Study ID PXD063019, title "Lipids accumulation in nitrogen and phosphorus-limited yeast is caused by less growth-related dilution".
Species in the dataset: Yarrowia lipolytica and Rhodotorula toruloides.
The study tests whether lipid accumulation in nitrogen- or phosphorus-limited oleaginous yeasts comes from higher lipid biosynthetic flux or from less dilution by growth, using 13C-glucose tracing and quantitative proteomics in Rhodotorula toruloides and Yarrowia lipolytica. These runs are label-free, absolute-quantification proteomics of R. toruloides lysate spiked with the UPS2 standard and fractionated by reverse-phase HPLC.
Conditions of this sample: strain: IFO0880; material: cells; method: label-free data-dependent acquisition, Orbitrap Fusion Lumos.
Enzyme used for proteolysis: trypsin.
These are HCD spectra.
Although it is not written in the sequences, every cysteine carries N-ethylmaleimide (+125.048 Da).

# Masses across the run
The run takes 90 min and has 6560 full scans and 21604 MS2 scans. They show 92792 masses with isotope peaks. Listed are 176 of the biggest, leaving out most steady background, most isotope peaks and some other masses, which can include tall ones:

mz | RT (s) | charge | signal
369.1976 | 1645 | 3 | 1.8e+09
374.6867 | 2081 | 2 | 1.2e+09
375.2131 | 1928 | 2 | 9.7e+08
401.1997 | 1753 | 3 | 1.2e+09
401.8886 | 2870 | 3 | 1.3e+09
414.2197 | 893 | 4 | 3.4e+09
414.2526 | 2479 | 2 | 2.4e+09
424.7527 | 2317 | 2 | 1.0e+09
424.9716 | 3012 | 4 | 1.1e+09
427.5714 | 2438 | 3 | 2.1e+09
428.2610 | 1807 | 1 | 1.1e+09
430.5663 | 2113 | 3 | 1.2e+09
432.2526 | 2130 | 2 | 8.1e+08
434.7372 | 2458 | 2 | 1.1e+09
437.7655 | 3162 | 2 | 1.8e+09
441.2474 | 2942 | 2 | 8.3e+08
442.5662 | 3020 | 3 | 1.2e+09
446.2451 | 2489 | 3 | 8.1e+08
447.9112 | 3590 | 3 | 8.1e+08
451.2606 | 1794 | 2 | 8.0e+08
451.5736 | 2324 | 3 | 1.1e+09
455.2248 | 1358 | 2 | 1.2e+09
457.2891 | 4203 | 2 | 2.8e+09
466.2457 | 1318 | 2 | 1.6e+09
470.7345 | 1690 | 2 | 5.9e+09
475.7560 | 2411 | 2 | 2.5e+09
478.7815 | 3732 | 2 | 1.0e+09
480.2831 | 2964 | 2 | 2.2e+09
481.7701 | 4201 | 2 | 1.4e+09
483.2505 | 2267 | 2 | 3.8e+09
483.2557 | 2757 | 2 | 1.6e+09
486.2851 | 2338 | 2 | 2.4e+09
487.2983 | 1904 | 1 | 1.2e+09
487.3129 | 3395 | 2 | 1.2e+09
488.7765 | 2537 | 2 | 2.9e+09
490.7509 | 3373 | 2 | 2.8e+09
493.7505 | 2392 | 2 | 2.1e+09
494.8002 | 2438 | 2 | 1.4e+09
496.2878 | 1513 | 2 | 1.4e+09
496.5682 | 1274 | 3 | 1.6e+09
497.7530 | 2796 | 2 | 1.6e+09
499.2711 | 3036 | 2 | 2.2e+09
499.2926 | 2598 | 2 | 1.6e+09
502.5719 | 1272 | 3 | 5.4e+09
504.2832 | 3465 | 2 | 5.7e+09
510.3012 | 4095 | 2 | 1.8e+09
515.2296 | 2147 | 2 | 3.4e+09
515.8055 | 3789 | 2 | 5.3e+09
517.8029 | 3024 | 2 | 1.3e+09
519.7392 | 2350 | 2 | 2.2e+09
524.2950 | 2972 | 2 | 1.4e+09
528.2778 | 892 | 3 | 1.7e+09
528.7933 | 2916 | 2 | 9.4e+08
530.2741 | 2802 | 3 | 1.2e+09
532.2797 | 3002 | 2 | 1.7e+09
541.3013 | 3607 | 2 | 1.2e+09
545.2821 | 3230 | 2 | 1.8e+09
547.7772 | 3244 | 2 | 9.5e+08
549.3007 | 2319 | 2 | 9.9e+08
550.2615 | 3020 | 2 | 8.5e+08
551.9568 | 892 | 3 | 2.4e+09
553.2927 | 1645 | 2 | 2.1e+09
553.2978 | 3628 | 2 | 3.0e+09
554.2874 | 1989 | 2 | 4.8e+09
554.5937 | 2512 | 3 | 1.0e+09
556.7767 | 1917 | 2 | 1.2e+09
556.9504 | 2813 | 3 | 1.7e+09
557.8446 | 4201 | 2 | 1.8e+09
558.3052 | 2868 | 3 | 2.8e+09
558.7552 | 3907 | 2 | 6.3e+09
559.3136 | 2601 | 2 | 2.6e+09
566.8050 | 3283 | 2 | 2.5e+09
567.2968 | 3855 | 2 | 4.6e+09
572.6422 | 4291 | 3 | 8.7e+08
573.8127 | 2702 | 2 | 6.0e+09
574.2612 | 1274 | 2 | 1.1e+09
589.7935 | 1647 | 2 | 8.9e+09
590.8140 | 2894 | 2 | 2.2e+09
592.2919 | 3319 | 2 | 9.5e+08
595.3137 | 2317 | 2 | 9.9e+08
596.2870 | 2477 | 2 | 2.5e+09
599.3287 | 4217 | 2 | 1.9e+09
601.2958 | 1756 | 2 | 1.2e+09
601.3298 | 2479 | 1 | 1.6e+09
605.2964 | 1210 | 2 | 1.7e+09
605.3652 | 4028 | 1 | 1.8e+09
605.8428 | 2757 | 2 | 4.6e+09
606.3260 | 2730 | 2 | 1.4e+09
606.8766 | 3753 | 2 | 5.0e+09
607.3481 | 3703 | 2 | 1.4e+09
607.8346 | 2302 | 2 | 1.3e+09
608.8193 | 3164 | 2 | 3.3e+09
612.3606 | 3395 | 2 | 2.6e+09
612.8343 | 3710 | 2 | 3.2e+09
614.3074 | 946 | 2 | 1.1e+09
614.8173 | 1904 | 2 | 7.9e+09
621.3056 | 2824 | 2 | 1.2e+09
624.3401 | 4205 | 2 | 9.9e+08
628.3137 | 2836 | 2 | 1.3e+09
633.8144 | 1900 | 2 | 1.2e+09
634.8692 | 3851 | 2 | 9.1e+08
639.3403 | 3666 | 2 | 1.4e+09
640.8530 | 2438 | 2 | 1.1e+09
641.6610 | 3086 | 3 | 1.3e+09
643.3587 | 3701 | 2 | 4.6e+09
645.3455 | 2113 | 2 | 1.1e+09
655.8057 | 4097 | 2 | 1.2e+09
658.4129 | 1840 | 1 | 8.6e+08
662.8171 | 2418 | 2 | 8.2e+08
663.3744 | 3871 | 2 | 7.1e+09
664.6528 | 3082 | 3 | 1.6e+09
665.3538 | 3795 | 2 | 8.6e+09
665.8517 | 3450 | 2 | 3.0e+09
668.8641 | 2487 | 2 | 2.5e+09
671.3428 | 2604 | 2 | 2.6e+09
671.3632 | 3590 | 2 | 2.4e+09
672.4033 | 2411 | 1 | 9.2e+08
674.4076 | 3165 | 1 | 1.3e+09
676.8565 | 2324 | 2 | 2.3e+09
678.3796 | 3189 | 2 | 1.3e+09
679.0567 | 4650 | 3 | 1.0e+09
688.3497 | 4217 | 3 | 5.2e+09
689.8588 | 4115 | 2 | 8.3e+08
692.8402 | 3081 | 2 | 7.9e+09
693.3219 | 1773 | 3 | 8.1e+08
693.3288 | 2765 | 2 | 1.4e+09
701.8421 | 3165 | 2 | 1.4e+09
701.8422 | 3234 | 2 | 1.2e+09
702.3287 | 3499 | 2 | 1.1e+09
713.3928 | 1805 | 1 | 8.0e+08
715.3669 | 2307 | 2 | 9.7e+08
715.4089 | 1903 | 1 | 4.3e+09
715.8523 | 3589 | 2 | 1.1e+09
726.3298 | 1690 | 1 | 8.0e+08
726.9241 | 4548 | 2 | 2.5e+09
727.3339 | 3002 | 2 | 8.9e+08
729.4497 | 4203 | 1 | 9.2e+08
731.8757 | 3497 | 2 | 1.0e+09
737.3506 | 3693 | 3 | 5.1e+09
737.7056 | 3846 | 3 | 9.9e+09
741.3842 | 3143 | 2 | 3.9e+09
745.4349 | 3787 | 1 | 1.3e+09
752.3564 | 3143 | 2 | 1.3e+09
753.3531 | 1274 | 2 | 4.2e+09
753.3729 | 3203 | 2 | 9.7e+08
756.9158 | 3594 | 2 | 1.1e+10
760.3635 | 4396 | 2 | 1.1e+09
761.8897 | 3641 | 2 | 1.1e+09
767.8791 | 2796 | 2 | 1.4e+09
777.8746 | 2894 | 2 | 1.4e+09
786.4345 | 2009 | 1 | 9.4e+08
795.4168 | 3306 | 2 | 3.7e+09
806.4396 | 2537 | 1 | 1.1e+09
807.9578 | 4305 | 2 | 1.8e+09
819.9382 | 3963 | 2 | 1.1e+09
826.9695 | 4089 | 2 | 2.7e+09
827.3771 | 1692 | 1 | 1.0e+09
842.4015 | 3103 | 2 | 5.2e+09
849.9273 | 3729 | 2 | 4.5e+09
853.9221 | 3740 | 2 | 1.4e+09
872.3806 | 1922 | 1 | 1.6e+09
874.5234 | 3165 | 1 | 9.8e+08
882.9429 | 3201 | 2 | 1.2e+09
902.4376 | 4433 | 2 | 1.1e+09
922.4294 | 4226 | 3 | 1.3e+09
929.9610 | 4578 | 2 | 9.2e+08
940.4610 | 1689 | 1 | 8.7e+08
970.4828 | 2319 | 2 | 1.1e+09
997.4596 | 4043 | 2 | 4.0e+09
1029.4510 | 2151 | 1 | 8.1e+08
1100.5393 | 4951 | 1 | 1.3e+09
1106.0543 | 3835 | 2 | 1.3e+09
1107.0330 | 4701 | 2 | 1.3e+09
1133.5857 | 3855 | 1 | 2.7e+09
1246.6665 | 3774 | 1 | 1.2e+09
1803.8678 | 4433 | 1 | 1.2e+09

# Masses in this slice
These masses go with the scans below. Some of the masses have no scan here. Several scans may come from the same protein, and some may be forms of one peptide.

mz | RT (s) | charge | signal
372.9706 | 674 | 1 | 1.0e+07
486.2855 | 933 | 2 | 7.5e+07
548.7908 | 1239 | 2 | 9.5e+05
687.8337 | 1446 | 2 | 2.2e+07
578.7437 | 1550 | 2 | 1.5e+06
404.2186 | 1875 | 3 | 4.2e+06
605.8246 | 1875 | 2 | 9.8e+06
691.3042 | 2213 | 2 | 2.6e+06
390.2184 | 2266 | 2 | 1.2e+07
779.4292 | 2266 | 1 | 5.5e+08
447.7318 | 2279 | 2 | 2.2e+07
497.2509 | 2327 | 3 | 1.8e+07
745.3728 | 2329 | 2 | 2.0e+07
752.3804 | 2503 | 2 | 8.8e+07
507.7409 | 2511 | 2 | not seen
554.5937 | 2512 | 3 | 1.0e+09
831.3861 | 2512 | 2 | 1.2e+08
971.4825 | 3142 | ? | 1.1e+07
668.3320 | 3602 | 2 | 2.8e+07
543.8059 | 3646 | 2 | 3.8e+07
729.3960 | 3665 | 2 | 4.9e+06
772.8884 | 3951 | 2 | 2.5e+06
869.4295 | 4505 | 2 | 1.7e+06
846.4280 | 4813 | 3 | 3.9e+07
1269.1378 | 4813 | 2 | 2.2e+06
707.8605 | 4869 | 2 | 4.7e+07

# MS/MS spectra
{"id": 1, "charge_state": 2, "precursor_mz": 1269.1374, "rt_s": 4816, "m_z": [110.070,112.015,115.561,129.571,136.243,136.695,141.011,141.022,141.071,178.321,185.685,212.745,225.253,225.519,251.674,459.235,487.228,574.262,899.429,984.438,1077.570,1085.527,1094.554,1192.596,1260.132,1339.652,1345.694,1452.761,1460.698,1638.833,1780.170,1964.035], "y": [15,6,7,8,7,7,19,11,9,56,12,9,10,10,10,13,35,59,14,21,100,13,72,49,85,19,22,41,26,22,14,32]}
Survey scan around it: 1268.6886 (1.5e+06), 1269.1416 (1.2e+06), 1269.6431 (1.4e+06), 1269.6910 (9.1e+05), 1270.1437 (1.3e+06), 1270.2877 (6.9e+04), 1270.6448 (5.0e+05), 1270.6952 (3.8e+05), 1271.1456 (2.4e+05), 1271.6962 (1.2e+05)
Ion assignments: 1077.570 y11 | 1192.596 y12 | 1339.652 y13 | 1452.761 y14 | 1638.833 y16 | 1964.035 y19 | 1094.554 y21++ | 487.228 b4 | 574.262 b5 | 899.429 b8 | 1085.527 b10 | 1345.694 b12 | 1460.698 b13 | 459.235 a4 | 1260.132 parent-H2O++ | 110.070 Imm-H
Rank 1: SYVHSPEVSVLFDGLSGVTGPYAR
Match probability: 90%
Source protein: phosphoglucomutase (alpha-D-glucose-1,6-bisphosphate-dependent) (FGENESH: predicted gene_11.240, A0A0K3CLR6)

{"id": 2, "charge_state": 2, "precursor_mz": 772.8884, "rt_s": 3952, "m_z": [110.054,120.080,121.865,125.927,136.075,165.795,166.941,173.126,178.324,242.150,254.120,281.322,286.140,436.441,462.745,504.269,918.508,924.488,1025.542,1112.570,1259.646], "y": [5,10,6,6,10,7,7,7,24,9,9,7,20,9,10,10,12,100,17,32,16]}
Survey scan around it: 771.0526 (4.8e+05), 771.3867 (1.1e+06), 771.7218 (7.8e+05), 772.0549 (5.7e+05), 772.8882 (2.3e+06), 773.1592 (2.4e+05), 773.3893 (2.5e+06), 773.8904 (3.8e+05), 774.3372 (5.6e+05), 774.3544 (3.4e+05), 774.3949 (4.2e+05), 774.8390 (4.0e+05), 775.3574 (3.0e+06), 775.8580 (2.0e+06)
Ion assignments: 924.488 y8 | 462.745 y8++ | 1025.542 y9 | 1112.570 y10 | 1259.646 y11 | 286.140 b3 | 504.269 y9-H2O++ | 120.080 Imm-F
Rank 1: DGIFSTPAVSH[Oxidation]EIR
Match probability: 35%
Other candidates: other, 65%
Source protein: phosphoglucomutase (alpha-D-glucose-1,6-bisphosphate-dependent) (FGENESH: predicted gene_11.240, A0A0K3CLR6), if the peptide is right

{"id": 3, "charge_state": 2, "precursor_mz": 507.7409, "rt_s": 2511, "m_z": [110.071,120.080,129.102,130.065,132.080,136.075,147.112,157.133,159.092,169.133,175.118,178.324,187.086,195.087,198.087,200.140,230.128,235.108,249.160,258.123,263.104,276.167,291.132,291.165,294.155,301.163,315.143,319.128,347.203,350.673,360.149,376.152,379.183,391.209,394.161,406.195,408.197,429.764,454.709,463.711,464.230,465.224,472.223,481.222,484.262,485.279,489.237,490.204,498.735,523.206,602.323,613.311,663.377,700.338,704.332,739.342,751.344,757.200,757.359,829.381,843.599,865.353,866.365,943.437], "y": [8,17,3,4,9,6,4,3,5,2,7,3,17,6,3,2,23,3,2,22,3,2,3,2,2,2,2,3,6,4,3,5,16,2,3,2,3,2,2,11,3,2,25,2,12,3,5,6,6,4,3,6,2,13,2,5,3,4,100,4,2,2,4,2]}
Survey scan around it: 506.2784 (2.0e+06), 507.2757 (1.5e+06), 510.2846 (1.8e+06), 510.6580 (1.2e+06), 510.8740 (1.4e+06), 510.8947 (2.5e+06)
Ion assignments: 175.118 y1 | 276.167 y2 | 347.203 y3 | 484.262 y4 | 700.338 y6 | 350.673 y6++ | 757.359 y7 | 379.183 y7++ | 943.437 y8 | 472.223 y8++ | 258.123 b2 | 315.143 b3 | 739.342 y7-H2O | 463.711 y8-NH3++ | 230.128 a2 | 498.735 parent-H2O++ | 110.071 Imm-H | 159.092 Imm-W
Rank 1: AWGSEHATR
Match probability: 99%
Source protein: 40S ribosomal protein S8 (RHTO0S_10e04632g, A0A061BDN5)

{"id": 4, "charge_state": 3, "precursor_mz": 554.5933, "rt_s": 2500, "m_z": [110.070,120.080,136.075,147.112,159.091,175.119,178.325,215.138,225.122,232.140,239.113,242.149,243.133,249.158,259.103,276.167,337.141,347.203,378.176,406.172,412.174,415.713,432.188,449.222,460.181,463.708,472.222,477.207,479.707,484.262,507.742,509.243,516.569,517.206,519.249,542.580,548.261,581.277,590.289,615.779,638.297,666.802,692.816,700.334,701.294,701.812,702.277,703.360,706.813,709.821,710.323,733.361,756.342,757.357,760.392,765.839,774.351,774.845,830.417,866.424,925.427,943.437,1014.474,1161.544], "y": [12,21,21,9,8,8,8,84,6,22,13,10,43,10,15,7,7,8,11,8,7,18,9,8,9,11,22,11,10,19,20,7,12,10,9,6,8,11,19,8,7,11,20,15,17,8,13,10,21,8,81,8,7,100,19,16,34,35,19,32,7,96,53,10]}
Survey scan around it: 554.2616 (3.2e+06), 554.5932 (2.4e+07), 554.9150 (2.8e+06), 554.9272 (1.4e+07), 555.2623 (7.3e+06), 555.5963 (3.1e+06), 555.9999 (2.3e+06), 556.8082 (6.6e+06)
Relative to scan 3, the neutral mass is about 647.29 Da heavier. Recurring here: scan 3's y1, y2, y3, y4, y6, y7, y8 and y8++.
Ion assignments: 175.119 y1 | 276.167 y2 | 347.203 y3 | 484.262 y4 | 700.334 y6 | 757.357 y7 | 943.437 y8 | 472.222 y8++ | 1014.474 y9 | 507.742 y9++ | 1161.544 y10 | 581.277 y10++ | 638.297 y11++ | 666.802 y12++ | 710.323 y13++ | 774.845 y14++ | 243.133 b2 | 925.427 y8-H2O | 463.708 y8-NH3++ | 701.812 y13-NH3++ | 765.839 y14-H2O++ | 225.122 b2-H2O | 215.138 a2 | 259.103 internal SGN | 406.172 internal SGNF | 460.181 internal WGSE | 110.070 Imm-H | 120.080 Imm-F | 159.091 Imm-W
Rank 1: LESGNFAWGSEHATR
Match probability: 99%
Source protein: 40S ribosomal protein S8 (RHTO0S_10e04632g, A0A061BDN5)

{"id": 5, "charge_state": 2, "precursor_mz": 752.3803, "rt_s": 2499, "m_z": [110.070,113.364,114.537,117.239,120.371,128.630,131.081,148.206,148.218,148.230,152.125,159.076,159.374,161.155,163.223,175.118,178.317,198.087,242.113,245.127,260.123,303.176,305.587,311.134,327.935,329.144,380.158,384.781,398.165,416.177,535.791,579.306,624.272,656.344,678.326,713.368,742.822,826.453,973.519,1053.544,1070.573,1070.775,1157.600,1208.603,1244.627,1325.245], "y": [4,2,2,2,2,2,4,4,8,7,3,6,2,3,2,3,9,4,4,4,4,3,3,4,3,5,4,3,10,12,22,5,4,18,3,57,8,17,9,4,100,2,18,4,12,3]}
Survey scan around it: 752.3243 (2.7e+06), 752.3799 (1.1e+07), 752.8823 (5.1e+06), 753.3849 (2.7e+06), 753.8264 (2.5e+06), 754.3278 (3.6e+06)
Ion assignments: 175.118 y1 | 303.176 y3 | 656.344 y6 | 713.368 y7 | 826.453 y8 | 973.519 y9 | 1070.573 y10 | 535.791 y10++ | 1157.600 y11 | 579.306 y11++ | 1244.627 y12 | 159.076 b2 | 260.123 b3 | 1053.544 y10-NH3 | 242.113 b3-H2O | 329.144 b4-H2O | 416.177 b5-H2O | 131.081 a2 | 245.127 internal PF
Rank 1: SATSSPFLGPQQGAR
Match probability: 99%
Source protein: BY PROTMAP: gi|472584899|gb|EMS22474.1| transcription regulator [Rhodosporidium toruloides NP11] gi|647400966|emb|CDR46857.1| RHTO0S13e02608g1_1 [Rhodosporidium toruloides] (FGENESH: predicted gene_16.165, A0A0K3CQM7)

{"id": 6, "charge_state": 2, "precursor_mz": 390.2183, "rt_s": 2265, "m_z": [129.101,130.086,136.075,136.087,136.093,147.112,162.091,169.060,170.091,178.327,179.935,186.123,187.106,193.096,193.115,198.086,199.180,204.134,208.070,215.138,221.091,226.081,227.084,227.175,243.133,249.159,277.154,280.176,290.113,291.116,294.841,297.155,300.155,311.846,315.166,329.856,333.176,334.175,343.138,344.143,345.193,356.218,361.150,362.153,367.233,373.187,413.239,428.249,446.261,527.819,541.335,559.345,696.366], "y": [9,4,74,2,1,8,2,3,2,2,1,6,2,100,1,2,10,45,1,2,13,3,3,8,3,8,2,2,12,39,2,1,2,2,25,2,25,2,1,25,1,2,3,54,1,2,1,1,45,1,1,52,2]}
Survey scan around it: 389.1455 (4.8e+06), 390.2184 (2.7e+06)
Ion assignments: 147.112 y1 | 204.134 y2 | 333.176 y3 | 446.261 y4 | 559.345 y5 | 280.176 y5++ | 221.091 b2 | 334.175 b3 | 129.101 y1-H2O | 130.086 y1-NH3 | 186.123 y2-H2O | 187.106 y2-NH3 | 315.166 y3-H2O | 428.249 y4-H2O | 541.335 y5-H2O | 193.096 a2 | 199.180 internal IL-CO | 215.138 internal LE-CO | 227.175 internal IL | 243.133 internal LE | 249.159 internal YI-CO | 277.154 internal YI | 300.155 internal LEG | 356.218 internal ILE | 413.239 internal ILEG | 136.075 Imm-Y
Rank 1: GYILEGK
Match probability: 99%
Source protein: 40S ribosomal protein S8 (RHTO0S_10e04632g, A0A061BDN5)

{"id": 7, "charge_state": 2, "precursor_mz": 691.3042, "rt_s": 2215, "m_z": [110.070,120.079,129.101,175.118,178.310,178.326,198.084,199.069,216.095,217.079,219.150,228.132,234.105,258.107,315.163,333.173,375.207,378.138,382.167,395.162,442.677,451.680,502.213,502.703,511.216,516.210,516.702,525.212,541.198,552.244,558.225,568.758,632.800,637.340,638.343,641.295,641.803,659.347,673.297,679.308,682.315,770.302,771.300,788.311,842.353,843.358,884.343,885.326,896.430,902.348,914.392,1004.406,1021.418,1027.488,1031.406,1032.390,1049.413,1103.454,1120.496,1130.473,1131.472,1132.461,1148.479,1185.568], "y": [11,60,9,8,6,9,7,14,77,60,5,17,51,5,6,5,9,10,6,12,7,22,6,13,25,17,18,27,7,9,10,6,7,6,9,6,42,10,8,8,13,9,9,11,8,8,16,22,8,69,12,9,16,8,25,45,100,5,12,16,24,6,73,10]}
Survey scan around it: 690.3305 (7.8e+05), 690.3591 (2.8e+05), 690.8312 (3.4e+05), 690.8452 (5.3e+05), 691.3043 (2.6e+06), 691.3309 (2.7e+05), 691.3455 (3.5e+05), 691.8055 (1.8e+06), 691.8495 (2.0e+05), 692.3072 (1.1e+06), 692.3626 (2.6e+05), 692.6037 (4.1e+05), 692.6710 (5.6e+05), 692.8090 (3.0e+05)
Ion assignments: 234.105 y2 | 333.173 y3 | 258.107 b2 | 395.162 b3 | 558.225 b4 | 788.311 b6 | 902.348 b7 | 451.680 b7++ | 1049.413 b8 | 525.212 b8++ | 1148.479 b9 | 216.095 y2-H2O | 217.079 y2-NH3 | 315.163 y3-H2O | 378.138 b3-NH3 | 541.198 b4-NH3 | 770.302 b6-H2O | 884.343 b7-H2O | 885.326 b7-NH3 | 442.677 b7-H2O++ | 1031.406 b8-H2O | 1032.390 b8-NH3 | 516.210 b8-H2O++ | 516.702 b8-NH3++ | 1130.473 b9-H2O | 1131.472 b9-NH3 | 1021.418 a8 | 1120.496 a9 | 228.132 internal VQ | 110.070 Imm-H | 120.079 Imm-F
Rank 1: QEHYTENFVQS
Match probability: 99%
Source protein: phosphoglucomutase (alpha-D-glucose-1,6-bisphosphate-dependent) (FGENESH: predicted gene_11.240, A0A0K3CLR6)

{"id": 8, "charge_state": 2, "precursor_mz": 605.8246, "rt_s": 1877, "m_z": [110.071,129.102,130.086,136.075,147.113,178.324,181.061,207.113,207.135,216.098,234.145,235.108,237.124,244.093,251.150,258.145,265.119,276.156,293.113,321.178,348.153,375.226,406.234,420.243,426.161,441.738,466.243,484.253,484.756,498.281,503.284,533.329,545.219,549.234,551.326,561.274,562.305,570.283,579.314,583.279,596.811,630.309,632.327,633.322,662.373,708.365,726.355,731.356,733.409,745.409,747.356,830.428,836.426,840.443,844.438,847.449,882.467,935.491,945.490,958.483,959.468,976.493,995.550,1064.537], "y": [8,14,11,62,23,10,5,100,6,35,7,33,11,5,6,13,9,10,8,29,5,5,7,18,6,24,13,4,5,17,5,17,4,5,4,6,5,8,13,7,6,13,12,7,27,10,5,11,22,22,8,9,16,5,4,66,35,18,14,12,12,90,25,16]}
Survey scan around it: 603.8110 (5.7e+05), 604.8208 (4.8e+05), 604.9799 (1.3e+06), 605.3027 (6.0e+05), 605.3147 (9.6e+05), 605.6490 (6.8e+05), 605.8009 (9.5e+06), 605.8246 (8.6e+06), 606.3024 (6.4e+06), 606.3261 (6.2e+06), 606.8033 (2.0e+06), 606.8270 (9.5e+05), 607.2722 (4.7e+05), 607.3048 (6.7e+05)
Ion assignments: 147.113 y1 | 276.156 y2 | 375.226 y3 | 503.284 y4 | 632.327 y5 | 745.409 y6 | 882.467 y7 | 441.738 y7++ | 995.550 y8 | 498.281 y8++ | 562.305 y9++ | 216.098 b2 | 466.243 b4 | 708.365 b6 | 836.426 b7 | 935.491 b8 | 1064.537 b9 | 129.102 y1-H2O | 130.086 y1-NH3 | 258.145 y2-H2O | 596.811 parent-H2O++ | 110.071 Imm-H
Rank 1: SQLHLEQVEK
Match probability: 99%
Source protein: phosphoglucomutase (alpha-D-glucose-1,6-bisphosphate-dependent) (FGENESH: predicted gene_11.240, A0A0K3CLR6)
Likely also present: AYENAELVSSK, 2+, precursor 605.80. Ions: 234.145 y2 | 235.108 b2 | 321.178 y3 | 420.243 y4 | 533.329 y5 | 549.234 b5 | 662.373 y6 | 733.409 y7 | 847.449 y8 | 976.493 y9

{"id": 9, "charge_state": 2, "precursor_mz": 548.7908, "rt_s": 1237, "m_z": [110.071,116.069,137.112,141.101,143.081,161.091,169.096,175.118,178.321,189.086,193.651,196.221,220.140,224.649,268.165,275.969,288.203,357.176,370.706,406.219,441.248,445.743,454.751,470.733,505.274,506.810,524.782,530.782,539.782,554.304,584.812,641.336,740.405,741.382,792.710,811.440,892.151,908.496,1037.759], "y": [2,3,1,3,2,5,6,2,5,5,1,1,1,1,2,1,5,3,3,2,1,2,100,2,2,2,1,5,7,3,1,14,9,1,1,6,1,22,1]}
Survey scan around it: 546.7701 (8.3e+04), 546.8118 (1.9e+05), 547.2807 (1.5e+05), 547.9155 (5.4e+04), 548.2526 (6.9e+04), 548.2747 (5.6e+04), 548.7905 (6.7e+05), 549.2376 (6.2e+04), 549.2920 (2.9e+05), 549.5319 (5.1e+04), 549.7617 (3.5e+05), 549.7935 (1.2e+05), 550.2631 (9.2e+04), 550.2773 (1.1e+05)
Ion assignments: 175.118 y1 | 288.203 y2 | 554.304 y4 | 641.336 y5 | 740.405 y6 | 370.706 y6++ | 811.440 y7 | 406.219 y7++ | 908.496 y8 | 454.751 y8++ | 505.274 y9++ | 189.086 b2 | 357.176 b4 | 445.743 y8-H2O++ | 161.091 a2 | 539.782 parent-H2O++ | 141.101 internal PA-CO | 169.096 internal PA | 268.165 internal PAV | 110.071 Imm-H
Rank 1: STPAVSHEIR
Match probability: 99%
Source protein: phosphoglucomutase (alpha-D-glucose-1,6-bisphosphate-dependent) (FGENESH: predicted gene_11.240, A0A0K3CLR6)

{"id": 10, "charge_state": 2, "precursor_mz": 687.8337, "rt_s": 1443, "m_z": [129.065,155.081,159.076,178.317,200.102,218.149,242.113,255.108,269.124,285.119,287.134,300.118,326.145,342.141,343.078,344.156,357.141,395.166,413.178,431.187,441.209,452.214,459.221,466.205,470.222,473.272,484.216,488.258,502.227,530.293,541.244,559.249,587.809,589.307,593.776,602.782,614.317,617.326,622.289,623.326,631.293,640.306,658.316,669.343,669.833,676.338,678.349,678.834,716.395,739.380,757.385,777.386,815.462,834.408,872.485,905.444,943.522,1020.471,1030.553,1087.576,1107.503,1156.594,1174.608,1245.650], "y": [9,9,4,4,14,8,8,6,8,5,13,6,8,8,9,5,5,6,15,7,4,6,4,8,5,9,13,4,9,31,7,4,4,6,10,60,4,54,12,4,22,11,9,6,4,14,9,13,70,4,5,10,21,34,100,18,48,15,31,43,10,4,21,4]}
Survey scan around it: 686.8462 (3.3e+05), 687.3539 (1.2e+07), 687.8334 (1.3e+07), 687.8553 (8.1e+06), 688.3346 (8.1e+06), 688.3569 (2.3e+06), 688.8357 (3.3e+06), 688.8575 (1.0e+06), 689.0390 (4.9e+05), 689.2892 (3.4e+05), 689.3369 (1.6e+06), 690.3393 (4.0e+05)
Ion assignments: 488.258 y6 | 589.307 y7 | 676.338 y8 | 777.386 y9 | 834.408 y10 | 905.444 y11 | 1020.471 y12 | 1107.503 y13 | 602.782 y14++ | 631.293 y15++ | 470.222 b5 | 502.227 y12-NH3++ | 593.776 y14-H2O++ | 622.289 y15-H2O++ | 452.214 b5-H2O | 678.834 parent-H2O++ | 200.102 internal AGA | 242.113 internal GPS | 287.134 internal TGAG | 300.118 internal PSD | 357.141 internal GPSD
Rank 1: LGPSDAGTSTGAGAGR
Match probability: 99%
Source protein: BY PROTMAP: gi|472584899|gb|EMS22474.1| transcription regulator [Rhodosporidium toruloides NP11] gi|647400966|emb|CDR46857.1| RHTO0S13e02608g1_1 [Rhodosporidium toruloides] (FGENESH: predicted gene_16.165, A0A0K3CQM7)

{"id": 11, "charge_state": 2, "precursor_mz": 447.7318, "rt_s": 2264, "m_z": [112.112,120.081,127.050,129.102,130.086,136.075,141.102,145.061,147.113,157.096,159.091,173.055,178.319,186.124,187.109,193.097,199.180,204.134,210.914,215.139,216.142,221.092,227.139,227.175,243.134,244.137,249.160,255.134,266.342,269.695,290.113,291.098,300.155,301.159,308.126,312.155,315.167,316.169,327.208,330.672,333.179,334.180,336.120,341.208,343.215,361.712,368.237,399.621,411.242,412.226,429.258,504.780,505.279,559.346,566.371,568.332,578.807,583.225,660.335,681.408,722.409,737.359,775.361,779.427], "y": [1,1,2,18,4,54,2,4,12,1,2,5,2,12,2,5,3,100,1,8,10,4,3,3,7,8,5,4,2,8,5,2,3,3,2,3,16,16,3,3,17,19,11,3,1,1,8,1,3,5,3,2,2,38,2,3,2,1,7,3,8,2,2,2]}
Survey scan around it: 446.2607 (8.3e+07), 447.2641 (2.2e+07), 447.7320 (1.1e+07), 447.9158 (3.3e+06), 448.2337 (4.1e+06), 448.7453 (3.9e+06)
Compared with scan 6, the neutral mass is about 115.03 Da heavier. Recurring here: scan 6's y1, y2, y3 and y5. Moved by the same mass: that scan's b2 to 336.120 (b3 here).
Ion assignments: 147.113 y1 | 204.134 y2 | 333.179 y3 | 559.346 y5 | 722.409 y6 | 361.712 y6++ | 779.427 y7 | 173.055 b2 | 336.120 b3 | 129.102 y1-H2O | 130.086 y1-NH3 | 186.124 y2-H2O | 187.109 y2-NH3 | 315.167 y3-H2O | 145.061 a2 | 308.126 a3 | 193.097 internal GY-CO | 199.180 internal IL-CO | 215.139 internal LE-CO | 221.092 internal GY | 227.175 internal IL | 243.134 internal LE | 300.155 internal LEG | 136.075 Imm-Y
Rank 1: DGYILEGK
Match probability: 99%
Source protein: 40S ribosomal protein S8 (RHTO0S_10e04632g, A0A061BDN5)

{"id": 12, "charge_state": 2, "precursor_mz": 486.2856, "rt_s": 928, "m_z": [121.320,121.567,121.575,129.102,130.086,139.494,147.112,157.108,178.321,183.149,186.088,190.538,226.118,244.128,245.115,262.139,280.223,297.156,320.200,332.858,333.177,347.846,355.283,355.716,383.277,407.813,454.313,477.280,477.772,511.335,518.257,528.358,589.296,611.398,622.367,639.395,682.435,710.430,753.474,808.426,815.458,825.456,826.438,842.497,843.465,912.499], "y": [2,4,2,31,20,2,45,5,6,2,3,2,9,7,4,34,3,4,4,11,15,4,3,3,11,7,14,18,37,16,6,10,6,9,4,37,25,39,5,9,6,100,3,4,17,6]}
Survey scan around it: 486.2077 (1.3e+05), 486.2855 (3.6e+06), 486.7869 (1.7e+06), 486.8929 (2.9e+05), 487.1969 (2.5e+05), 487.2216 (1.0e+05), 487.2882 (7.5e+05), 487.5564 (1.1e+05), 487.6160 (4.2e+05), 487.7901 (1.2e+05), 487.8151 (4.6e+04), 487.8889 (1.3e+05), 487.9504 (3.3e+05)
Ion assignments: 147.112 y1 | 262.139 y2 | 333.177 y3 | 518.257 y5 | 589.296 y6 | 815.458 y8 | 383.277 b3 | 454.313 b4 | 511.335 b5 | 639.395 b6 | 320.200 b6++ | 710.430 b7 | 355.716 b7++ | 825.456 b8 | 129.102 y1-H2O | 130.086 y1-NH3 | 244.128 y2-H2O | 245.115 y2-NH3 | 622.367 b6-NH3 | 808.426 b8-NH3 | 355.283 a3 | 611.398 a6 | 682.435 a7 | 477.280 parent-H2O++ | 477.772 parent-NH3++ | 186.088 internal GQ
Rank 1: RLIAGQADK
Match probability: 99%
Source protein: Inorganic pyrophosphatase (AAT19DRAFT_15879, A0A2T0A5B7)

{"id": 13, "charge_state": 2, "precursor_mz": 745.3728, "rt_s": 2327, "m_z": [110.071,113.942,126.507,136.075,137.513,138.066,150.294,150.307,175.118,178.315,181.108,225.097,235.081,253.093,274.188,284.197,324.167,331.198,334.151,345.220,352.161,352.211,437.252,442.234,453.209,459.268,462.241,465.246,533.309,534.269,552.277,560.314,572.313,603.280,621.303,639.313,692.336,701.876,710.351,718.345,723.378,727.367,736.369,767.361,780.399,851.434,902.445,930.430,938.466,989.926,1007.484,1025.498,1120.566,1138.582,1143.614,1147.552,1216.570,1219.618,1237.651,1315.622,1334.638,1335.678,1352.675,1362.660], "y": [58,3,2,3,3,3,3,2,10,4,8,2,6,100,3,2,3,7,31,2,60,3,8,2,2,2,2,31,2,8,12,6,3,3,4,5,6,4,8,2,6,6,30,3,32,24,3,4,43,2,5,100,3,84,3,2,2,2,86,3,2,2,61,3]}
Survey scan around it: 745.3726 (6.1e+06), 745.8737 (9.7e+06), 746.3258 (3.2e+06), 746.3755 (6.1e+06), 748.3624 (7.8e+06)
Ion assignments: 175.118 y1 | 274.188 y2 | 345.220 y3 | 459.268 y4 | 560.314 y5 | 723.378 y6 | 780.399 y7 | 851.434 y8 | 938.466 y9 | 1025.498 y10 | 1138.582 y11 | 1237.651 y12 | 1352.675 y13 | 253.093 b2 | 352.161 b3 | 465.246 b4 | 552.277 b5 | 639.313 b6 | 710.351 b7 | 767.361 b8 | 930.430 b9 | 1315.622 b13 | 1007.484 y10-H2O | 1120.566 y11-H2O | 235.081 b2-H2O | 334.151 b3-H2O | 534.269 b5-H2O | 621.303 b6-H2O | 692.336 b7-H2O | 225.097 a2 | 324.167 a3 | 437.252 a4 | 736.369 parent-H2O++ | 110.071 Imm-H | 136.075 Imm-Y
Rank 1: HDVLSSAGYTNAVR
Match probability: 99%
Source protein: Ribosome 60S biogenesis N-terminal-domain containing protein (FGENESH: predicted gene_10.291, A0A0K3CKV2)

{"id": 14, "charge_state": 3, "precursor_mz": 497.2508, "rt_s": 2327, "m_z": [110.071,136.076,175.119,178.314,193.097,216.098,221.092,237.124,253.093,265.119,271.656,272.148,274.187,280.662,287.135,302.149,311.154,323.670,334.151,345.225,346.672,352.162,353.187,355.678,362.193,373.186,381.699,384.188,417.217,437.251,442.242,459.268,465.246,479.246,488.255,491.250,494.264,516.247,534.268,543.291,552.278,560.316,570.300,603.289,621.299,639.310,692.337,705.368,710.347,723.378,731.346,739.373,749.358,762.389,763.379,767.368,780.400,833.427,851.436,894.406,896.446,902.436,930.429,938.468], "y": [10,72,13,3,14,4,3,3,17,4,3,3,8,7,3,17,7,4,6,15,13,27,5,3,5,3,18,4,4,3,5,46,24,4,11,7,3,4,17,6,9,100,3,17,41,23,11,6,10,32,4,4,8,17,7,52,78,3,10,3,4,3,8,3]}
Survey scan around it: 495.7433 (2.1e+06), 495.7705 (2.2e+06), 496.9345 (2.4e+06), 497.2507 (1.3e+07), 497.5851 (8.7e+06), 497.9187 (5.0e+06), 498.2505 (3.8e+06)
Same neutral mass as scan 13, in a different charge state and at about the same time. The peaks in common include scan 13's y2, y3, y4, y5, y6, y7, y8 and y9.
Ion assignments: 175.119 y1 | 274.187 y2 | 345.225 y3 | 459.268 y4 | 560.316 y5 | 280.662 y5++ | 723.378 y6 | 362.193 y6++ | 780.400 y7 | 851.436 y8 | 938.468 y9 | 253.093 b2 | 352.162 b3 | 465.246 b4 | 552.278 b5 | 639.310 b6 | 710.347 b7 | 355.678 b7++ | 767.368 b8 | 384.188 b8++ | 930.429 b9 | 516.247 b10++ | 442.242 y4-NH3 | 543.291 y5-NH3 | 271.656 y5-H2O++ | 272.148 y5-NH3++ | 705.368 y6-H2O | 353.187 y6-H2O++ | 762.389 y7-H2O | 763.379 y7-NH3 | 381.699 y7-H2O++ | 833.427 y8-H2O | 417.217 y8-H2O++ | 334.151 b3-H2O | 534.268 b5-H2O | 621.299 b6-H2O | 311.154 b6-H2O++ | 692.337 b7-H2O | 346.672 b7-H2O++ | 749.358 b8-H2O | 437.251 a4 | 739.373 a8 | 902.436 a9 | 491.250 parent-H2O+++ | 193.097 internal GY-CO | 216.098 internal TN | 221.092 internal GY | 237.124 internal YT-CO | 265.119 internal YT | 287.135 internal TNA | 110.071 Imm-H | 136.076 Imm-Y
Rank 1: HDVLSSAGYTNAVR
Match probability: 99%
Source protein: Ribosome 60S biogenesis N-terminal-domain containing protein (FGENESH: predicted gene_10.291, A0A0K3CKV2)

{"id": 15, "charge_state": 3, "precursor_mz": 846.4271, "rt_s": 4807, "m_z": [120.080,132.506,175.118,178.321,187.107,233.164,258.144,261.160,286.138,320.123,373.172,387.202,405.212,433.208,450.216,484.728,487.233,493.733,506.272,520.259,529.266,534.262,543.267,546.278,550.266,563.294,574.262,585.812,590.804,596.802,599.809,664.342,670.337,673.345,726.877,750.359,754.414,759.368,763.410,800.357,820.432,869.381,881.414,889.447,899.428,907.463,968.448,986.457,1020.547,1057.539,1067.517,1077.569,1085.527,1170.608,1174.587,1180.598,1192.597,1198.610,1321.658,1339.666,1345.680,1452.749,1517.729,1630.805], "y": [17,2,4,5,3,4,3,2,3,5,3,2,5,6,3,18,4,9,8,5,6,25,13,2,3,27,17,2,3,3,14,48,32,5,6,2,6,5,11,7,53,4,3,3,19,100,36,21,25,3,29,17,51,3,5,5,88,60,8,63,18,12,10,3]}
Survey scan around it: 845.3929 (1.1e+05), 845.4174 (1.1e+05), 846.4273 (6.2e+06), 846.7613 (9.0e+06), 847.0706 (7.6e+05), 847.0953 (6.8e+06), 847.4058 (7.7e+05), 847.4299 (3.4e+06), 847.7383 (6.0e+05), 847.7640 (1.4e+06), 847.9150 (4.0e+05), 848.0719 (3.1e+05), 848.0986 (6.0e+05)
Same neutral mass as scan 1, at another charge and at about the same time. The peaks in common include that scan's b5, b8, b10, b12, y11, y12, y13 and y14.
Ion assignments: 175.118 y1 | 506.272 y4 | 563.294 y5 | 664.342 y6 | 763.410 y7 | 820.432 y8 | 907.463 y9 | 1020.547 y10 | 1077.569 y11 | 1192.597 y12 | 596.802 y12++ | 1339.666 y13 | 670.337 y13++ | 1452.749 y14 | 726.877 y14++ | 487.233 b4 | 574.262 b5 | 800.357 b7 | 899.428 b8 | 450.216 b8++ | 986.457 b9 | 493.733 b9++ | 1085.527 b10 | 543.267 b10++ | 1198.610 b11 | 599.809 b11++ | 1345.680 b12 | 673.345 b12++ | 1517.729 b14 | 759.368 b14++ | 1630.805 b15 | 889.447 y9-H2O | 1174.587 y12-H2O | 1321.658 y13-H2O | 881.414 b8-H2O | 968.448 b9-H2O | 484.728 b9-H2O++ | 1067.517 b10-H2O | 534.262 b10-H2O++ | 1180.598 b11-H2O | 590.804 b11-H2O++ | 750.359 b14-H2O++ | 1057.539 a10 | 1170.608 a11 | 187.107 internal VS | 233.164 internal LF-CO | 258.144 internal GLS | 261.160 internal LF | 286.138 internal DGL | 320.123 internal FDG | 373.172 internal DGLS | 433.208 internal LFDG | 120.080 Imm-F
Rank 1: SYVHSPEVSVLFDGLSGVTGPYAR
Match probability: 99%
Source protein: phosphoglucomutase (alpha-D-glucose-1,6-bisphosphate-dependent) (FGENESH: predicted gene_11.240, A0A0K3CLR6)

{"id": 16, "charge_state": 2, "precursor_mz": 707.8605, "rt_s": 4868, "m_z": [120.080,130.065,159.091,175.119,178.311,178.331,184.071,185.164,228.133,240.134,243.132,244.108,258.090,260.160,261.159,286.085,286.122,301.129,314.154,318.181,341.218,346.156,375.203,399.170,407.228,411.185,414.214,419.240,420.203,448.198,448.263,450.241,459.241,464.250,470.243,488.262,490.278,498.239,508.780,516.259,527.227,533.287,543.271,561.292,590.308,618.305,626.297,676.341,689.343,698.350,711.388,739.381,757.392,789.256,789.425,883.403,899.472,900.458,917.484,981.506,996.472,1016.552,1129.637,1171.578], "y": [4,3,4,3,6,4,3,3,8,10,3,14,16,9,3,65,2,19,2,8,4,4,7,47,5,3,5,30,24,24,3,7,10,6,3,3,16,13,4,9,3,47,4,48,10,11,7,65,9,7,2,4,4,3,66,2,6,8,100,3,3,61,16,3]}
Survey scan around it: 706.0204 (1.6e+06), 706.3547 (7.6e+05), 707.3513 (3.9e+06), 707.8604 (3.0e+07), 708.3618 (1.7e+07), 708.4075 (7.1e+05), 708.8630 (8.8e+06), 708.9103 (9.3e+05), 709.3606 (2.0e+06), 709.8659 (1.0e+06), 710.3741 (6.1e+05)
Ion assignments: 175.119 y1 | 419.240 y3 | 490.278 y4 | 676.341 y6 | 789.425 y7 | 917.484 y8 | 459.241 y8++ | 1016.552 y9 | 508.780 y9++ | 1129.637 y10 | 286.085 b2 | 399.170 b3 | 498.239 b4 | 626.297 b5 | 739.381 b6 | 899.472 y8-H2O | 900.458 y8-NH3 | 450.241 y8-H2O++ | 258.090 a2 | 470.243 a4 | 711.388 a6 | 228.133 internal VQ | 240.134 internal AAP | 341.218 internal IVQ | 120.080 Imm-F
Rank 1: GCIVQIDAAPFR
Match probability: 99%
Source protein: 40S ribosomal protein S8 (RHTO0S_10e04632g, A0A061BDN5)

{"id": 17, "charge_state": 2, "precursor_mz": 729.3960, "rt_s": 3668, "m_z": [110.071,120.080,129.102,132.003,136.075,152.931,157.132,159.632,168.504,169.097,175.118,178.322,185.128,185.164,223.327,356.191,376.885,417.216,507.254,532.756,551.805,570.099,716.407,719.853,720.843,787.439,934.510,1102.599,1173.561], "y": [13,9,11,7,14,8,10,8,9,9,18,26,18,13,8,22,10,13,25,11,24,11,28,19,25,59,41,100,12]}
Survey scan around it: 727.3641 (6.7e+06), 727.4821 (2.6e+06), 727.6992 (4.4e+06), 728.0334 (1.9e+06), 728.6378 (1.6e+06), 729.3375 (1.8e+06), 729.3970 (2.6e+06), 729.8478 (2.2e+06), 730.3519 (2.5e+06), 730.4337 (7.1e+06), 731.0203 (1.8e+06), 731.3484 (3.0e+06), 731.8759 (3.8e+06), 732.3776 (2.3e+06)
Ion assignments: 175.118 y1 | 417.216 y3 | 716.407 y6 | 787.439 y7 | 934.510 y8 | 1102.599 y10 | 551.805 y10++ | 185.128 b2 | 356.191 b4 | 507.254 b6-NH3 | 157.132 a2 | 169.097 internal PA | 120.080 Imm-F
Rank 1: LAGNPAFASLVQNR
Match probability: 99%
Source protein: BY PROTMAP: gi|472580335|gb|EMS18145.1| nucleosome assembly protein 1-like 1 [Rhodosporidium toruloides NP11] gi|647398398|emb|CDR42257.1| RHTO0S06e11760g2_1 [Rhodosporidium toruloides] (FGENESH: predicted gene_3.653, A0A0K3CGQ9)

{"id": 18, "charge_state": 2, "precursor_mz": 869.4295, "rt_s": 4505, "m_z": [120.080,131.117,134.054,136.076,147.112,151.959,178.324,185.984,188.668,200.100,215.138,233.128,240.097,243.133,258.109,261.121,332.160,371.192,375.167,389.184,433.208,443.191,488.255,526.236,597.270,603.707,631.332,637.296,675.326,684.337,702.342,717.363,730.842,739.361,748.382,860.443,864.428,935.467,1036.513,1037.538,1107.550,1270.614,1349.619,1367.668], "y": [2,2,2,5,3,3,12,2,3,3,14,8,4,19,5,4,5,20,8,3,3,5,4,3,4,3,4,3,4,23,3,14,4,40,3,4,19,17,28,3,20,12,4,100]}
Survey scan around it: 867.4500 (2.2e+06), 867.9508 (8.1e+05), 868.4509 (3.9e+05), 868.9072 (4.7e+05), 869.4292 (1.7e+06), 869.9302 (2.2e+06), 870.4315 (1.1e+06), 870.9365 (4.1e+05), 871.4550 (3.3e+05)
Ion assignments: 147.112 y1 | 375.167 y2 | 488.255 y3 | 717.363 y6 | 864.428 y7 | 935.467 y8 | 1036.513 y9 | 1107.550 y10 | 1270.614 y11 | 1367.668 y12 | 684.337 y12++ | 243.133 b2 | 371.192 b3 | 702.342 b6 | 675.326 y12-H2O++ | 739.361 y13-H2O++ | 215.138 a2 | 233.128 internal PY-CO | 240.097 internal EQ-H2O | 258.109 internal EQ | 261.121 internal PY | 332.160 internal PYA | 389.184 internal QPY | 433.208 internal PYAT | 120.080 Imm-F | 136.076 Imm-Y
Rank 1: LEQPYATAFGTALCK
Match probability: 99%
Source protein: Ribosome 60S biogenesis N-terminal-domain containing protein (FGENESH: predicted gene_10.291, A0A0K3CKV2)

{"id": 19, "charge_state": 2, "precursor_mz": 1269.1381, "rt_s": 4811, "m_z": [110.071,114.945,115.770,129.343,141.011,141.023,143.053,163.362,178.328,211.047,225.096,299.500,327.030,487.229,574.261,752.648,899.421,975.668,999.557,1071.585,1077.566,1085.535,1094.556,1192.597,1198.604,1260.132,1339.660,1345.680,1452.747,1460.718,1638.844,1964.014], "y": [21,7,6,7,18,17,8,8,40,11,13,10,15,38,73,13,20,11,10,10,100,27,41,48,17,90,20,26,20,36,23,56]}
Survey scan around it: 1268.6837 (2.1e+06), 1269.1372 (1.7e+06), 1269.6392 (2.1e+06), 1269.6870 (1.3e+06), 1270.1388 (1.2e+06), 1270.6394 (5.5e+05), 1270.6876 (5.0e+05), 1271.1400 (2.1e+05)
The same precursor as scan 1 and at about the same time. Recurring here: scan 1's b13, y11, y12, y13, y14, y16, y19 and y21++.
Ion assignments: 1077.566 y11 | 1192.597 y12 | 1339.660 y13 | 1452.747 y14 | 1638.844 y16 | 1964.014 y19 | 1094.556 y21++ | 487.229 b4 | 574.261 b5 | 899.421 b8 | 1085.535 b10 | 1198.604 b11 | 1345.680 b12 | 1460.718 b13 | 1260.132 parent-H2O++ | 110.071 Imm-H
Rank 1: SYVHSPEVSVLFDGLSGVTGPYAR
Match probability: 90%
Source protein: phosphoglucomutase (alpha-D-glucose-1,6-bisphosphate-dependent) (FGENESH: predicted gene_11.240, A0A0K3CLR6)

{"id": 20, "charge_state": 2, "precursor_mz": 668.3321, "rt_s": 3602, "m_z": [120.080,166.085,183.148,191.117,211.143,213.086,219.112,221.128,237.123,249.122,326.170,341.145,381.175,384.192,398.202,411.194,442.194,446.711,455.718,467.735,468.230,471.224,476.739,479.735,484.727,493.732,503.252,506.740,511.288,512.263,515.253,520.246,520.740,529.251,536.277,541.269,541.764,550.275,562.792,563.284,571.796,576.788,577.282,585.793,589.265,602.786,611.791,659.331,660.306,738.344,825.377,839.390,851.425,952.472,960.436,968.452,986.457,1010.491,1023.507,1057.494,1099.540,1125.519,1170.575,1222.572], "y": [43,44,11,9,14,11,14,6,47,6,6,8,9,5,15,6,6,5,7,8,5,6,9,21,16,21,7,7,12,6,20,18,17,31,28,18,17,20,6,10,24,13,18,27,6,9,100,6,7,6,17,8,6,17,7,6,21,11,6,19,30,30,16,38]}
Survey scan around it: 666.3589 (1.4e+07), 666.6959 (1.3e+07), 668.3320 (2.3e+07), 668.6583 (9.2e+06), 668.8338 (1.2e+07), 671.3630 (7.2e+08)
Ion assignments: 166.085 y1 | 237.123 y2 | 384.192 y3 | 825.377 y7 | 1010.491 y9 | 1125.519 y10 | 1222.572 y11 | 611.791 y11++ | 211.143 b2 | 326.170 b3 | 511.288 b5 | 851.425 b8 | 952.472 b9 | 476.739 b9++ | 1099.540 b10 | 550.275 b10++ | 1170.575 b11 | 585.793 b11++ | 219.112 y2-H2O | 602.786 y11-H2O++ | 467.735 b9-H2O++ | 468.230 b9-NH3++ | 541.269 b10-H2O++ | 541.764 b10-NH3++ | 576.788 b11-H2O++ | 577.282 b11-NH3++ | 183.148 a2 | 659.331 parent-H2O++ | 213.086 internal PD | 221.128 internal TF-CO | 249.122 internal TF | 341.145 internal PEN | 398.202 internal PDGK | 442.194 internal PENT | 589.265 internal PENTF | 120.080 Imm-F
Rank 1: IPDGKPENTFAF
Match probability: 99%
Source protein: Inorganic pyrophosphatase (AAT19DRAFT_15879, A0A2T0A5B7)

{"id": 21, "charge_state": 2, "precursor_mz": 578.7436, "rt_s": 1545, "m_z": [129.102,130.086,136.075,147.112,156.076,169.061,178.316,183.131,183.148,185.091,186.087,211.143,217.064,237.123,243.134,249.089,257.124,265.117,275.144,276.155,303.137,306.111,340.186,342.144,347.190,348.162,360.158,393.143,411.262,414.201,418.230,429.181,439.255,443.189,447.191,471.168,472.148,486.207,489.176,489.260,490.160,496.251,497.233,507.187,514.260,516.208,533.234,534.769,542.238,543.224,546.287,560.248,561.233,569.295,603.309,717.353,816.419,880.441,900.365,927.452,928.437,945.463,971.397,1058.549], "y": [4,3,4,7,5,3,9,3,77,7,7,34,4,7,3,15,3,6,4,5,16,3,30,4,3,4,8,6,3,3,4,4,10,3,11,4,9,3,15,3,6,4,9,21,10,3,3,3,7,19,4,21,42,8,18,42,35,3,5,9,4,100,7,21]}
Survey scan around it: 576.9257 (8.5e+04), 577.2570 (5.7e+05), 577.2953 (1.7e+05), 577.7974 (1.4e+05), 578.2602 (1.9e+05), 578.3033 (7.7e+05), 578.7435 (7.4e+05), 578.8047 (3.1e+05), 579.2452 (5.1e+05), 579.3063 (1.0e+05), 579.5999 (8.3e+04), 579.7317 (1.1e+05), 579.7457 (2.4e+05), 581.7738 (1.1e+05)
Ion assignments: nothing assigned
Rank 1: no peptide assigned

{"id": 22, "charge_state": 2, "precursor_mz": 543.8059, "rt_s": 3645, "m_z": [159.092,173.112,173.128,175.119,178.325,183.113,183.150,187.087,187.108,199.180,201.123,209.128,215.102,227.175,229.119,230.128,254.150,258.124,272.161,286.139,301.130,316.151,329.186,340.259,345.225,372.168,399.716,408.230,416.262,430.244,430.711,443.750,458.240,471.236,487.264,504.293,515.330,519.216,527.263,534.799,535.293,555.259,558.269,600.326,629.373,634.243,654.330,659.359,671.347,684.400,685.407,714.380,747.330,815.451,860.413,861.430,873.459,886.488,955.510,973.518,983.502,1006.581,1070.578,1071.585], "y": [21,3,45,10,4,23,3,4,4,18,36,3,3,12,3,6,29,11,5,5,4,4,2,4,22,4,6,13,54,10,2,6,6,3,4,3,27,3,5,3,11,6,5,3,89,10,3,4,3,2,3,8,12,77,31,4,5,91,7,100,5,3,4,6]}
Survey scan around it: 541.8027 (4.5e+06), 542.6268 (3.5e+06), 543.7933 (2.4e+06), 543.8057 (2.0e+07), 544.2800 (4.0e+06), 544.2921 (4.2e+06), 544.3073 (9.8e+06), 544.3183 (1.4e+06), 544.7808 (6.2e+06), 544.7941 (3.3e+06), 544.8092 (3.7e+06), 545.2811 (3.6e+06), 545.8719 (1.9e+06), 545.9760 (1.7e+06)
Ion assignments: 175.119 y1 | 345.225 y3 | 416.262 y4 | 515.330 y5 | 629.373 y6 | 815.451 y7 | 408.230 y7++ | 886.488 y8 | 443.750 y8++ | 973.518 y9 | 487.264 y9++ | 201.123 b2 | 272.161 b3 | 458.240 b4 | 671.347 b6 | 399.716 y7-NH3++ | 955.510 y9-H2O | 183.113 b2-H2O | 254.150 b3-H2O | 555.259 b5-NH3 | 654.330 b6-NH3 | 173.128 a2 | 430.244 a4 | 534.799 parent-H2O++ | 535.293 parent-NH3++ | 230.128 internal AW-CO | 258.124 internal AW | 301.130 internal WN | 372.168 internal AWN | 471.236 internal AWNV | 159.092 Imm-W
Rank 1: ISAWNVAGLR
Match probability: 99%
Source protein: DNA-(apurinic or apyrimidinic site) endonuclease (AAT19DRAFT_15384, A0A2T0A737)

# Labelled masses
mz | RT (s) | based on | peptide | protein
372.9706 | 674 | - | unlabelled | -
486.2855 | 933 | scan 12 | RLIAGQADK | Inorganic pyrophosphatase (A0A2T0A5B7)
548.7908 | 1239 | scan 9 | STPAVSHEIR | phosphoglucomutase (alpha-D-glucose-1,6-bisphosphate-dependent) (A0A0K3CLR6)
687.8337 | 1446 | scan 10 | LGPSDAGTSTGAGAGR | BY PROTMAP: gi|472584899|gb|EMS22474.1| transcription regulator [Rhodosporidium toruloides NP11] gi|647400966|emb|CDR46857.1| RHTO0S13e02608g1_1 [Rhodosporidium toruloides] (A0A0K3CQM7)
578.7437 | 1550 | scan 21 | unlabelled | -
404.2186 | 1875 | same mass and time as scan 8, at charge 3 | SQLHLEQVEK | phosphoglucomutase (alpha-D-glucose-1,6-bisphosphate-dependent) (A0A0K3CLR6)
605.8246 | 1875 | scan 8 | SQLHLEQVEK | phosphoglucomutase (alpha-D-glucose-1,6-bisphosphate-dependent) (A0A0K3CLR6)
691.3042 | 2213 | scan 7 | QEHYTENFVQS | phosphoglucomutase (alpha-D-glucose-1,6-bisphosphate-dependent) (A0A0K3CLR6)
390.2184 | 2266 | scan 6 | GYILEGK | 40S ribosomal protein S8 (A0A061BDN5)
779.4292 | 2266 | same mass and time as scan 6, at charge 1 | GYILEGK | 40S ribosomal protein S8 (A0A061BDN5)
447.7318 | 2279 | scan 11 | DGYILEGK | 40S ribosomal protein S8 (A0A061BDN5)
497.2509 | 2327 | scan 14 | HDVLSSAGYTNAVR | Ribosome 60S biogenesis N-terminal-domain containing protein (A0A0K3CKV2)
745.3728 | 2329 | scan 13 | HDVLSSAGYTNAVR | Ribosome 60S biogenesis N-terminal-domain containing protein (A0A0K3CKV2)
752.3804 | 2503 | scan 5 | SATSSPFLGPQQGAR | BY PROTMAP: gi|472584899|gb|EMS22474.1| transcription regulator [Rhodosporidium toruloides NP11] gi|647400966|emb|CDR46857.1| RHTO0S13e02608g1_1 [Rhodosporidium toruloides] (A0A0K3CQM7)
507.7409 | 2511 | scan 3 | AWGSEHATR | 40S ribosomal protein S8 (A0A061BDN5)
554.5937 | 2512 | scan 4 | LESGNFAWGSEHATR | 40S ribosomal protein S8 (A0A061BDN5)
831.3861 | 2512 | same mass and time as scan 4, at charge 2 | LESGNFAWGSEHATR | 40S ribosomal protein S8 (A0A061BDN5)
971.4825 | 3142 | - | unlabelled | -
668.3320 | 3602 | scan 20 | IPDGKPENTFAF | Inorganic pyrophosphatase (A0A2T0A5B7)
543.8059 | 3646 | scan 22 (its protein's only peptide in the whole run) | ISAWNVAGLR | DNA-(apurinic or apyrimidinic site) endonuclease (A0A2T0A737) (rests on one peptide)
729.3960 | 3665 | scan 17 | LAGNPAFASLVQNR | BY PROTMAP: gi|472580335|gb|EMS18145.1| nucleosome assembly protein 1-like 1 [Rhodosporidium toruloides NP11] gi|647398398|emb|CDR42257.1| RHTO0S06e11760g2_1 [Rhodosporidium toruloides] (A0A0K3CGQ9)
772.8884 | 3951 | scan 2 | DGIFSTPAVSH[Oxidation]EIR (only a guess) | phosphoglucomutase (alpha-D-glucose-1,6-bisphosphate-dependent) (A0A0K3CLR6), if the peptide is right
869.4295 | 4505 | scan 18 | LEQPYATAFGTALCK | Ribosome 60S biogenesis N-terminal-domain containing protein (A0A0K3CKV2)
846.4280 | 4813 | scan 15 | SYVHSPEVSVLFDGLSGVTGPYAR | phosphoglucomutase (alpha-D-glucose-1,6-bisphosphate-dependent) (A0A0K3CLR6)
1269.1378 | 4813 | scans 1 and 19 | SYVHSPEVSVLFDGLSGVTGPYAR | phosphoglucomutase (alpha-D-glucose-1,6-bisphosphate-dependent) (A0A0K3CLR6)
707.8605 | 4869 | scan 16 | GCIVQIDAAPFR | 40S ribosomal protein S8 (A0A061BDN5)

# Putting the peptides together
- Scans 1, 7, 8, 9, 15 and 19: 4 peptides of phosphoglucomutase (alpha-D-glucose-1,6-bisphosphate-dependent) (FGENESH: predicted gene_11.240, A0A0K3CLR6). These scans cover residues 1253-1263, 1315-1324, 1424-1447 and 1946-1955 of its 2206 residues. Scan 2 may belong here too.
- Scans 3, 4, 6, 11 and 16: 5 peptides of 40S ribosomal protein S8 (RHTO0S_10e04632g, A0A061BDN5). These scans cover residues 60-74, 99-110 and 186-193 of its 212 residues.
- Scans 5 and 10: 2 peptides of BY PROTMAP: gi|472584899|gb|EMS22474.1| transcription regulator [Rhodosporidium toruloides NP11] gi|647400966|emb|CDR46857.1| RHTO0S13e02608g1_1 [Rhodosporidium toruloides] (FGENESH: predicted gene_16.165, A0A0K3CQM7). These scans cover residues 510-525 and 576-590 of its 1131 residues.
- Scans 12 and 20: 2 peptides of Inorganic pyrophosphatase (AAT19DRAFT_15879, A0A2T0A5B7). These scans cover residues 195-206 and 229-237 of its 286 residues.
- Scans 13, 14 and 18: 2 peptides of Ribosome 60S biogenesis N-terminal-domain containing protein (FGENESH: predicted gene_10.291, A0A0K3CKV2). These scans cover residues 952-965 and 1348-1362 of its 1899 residues.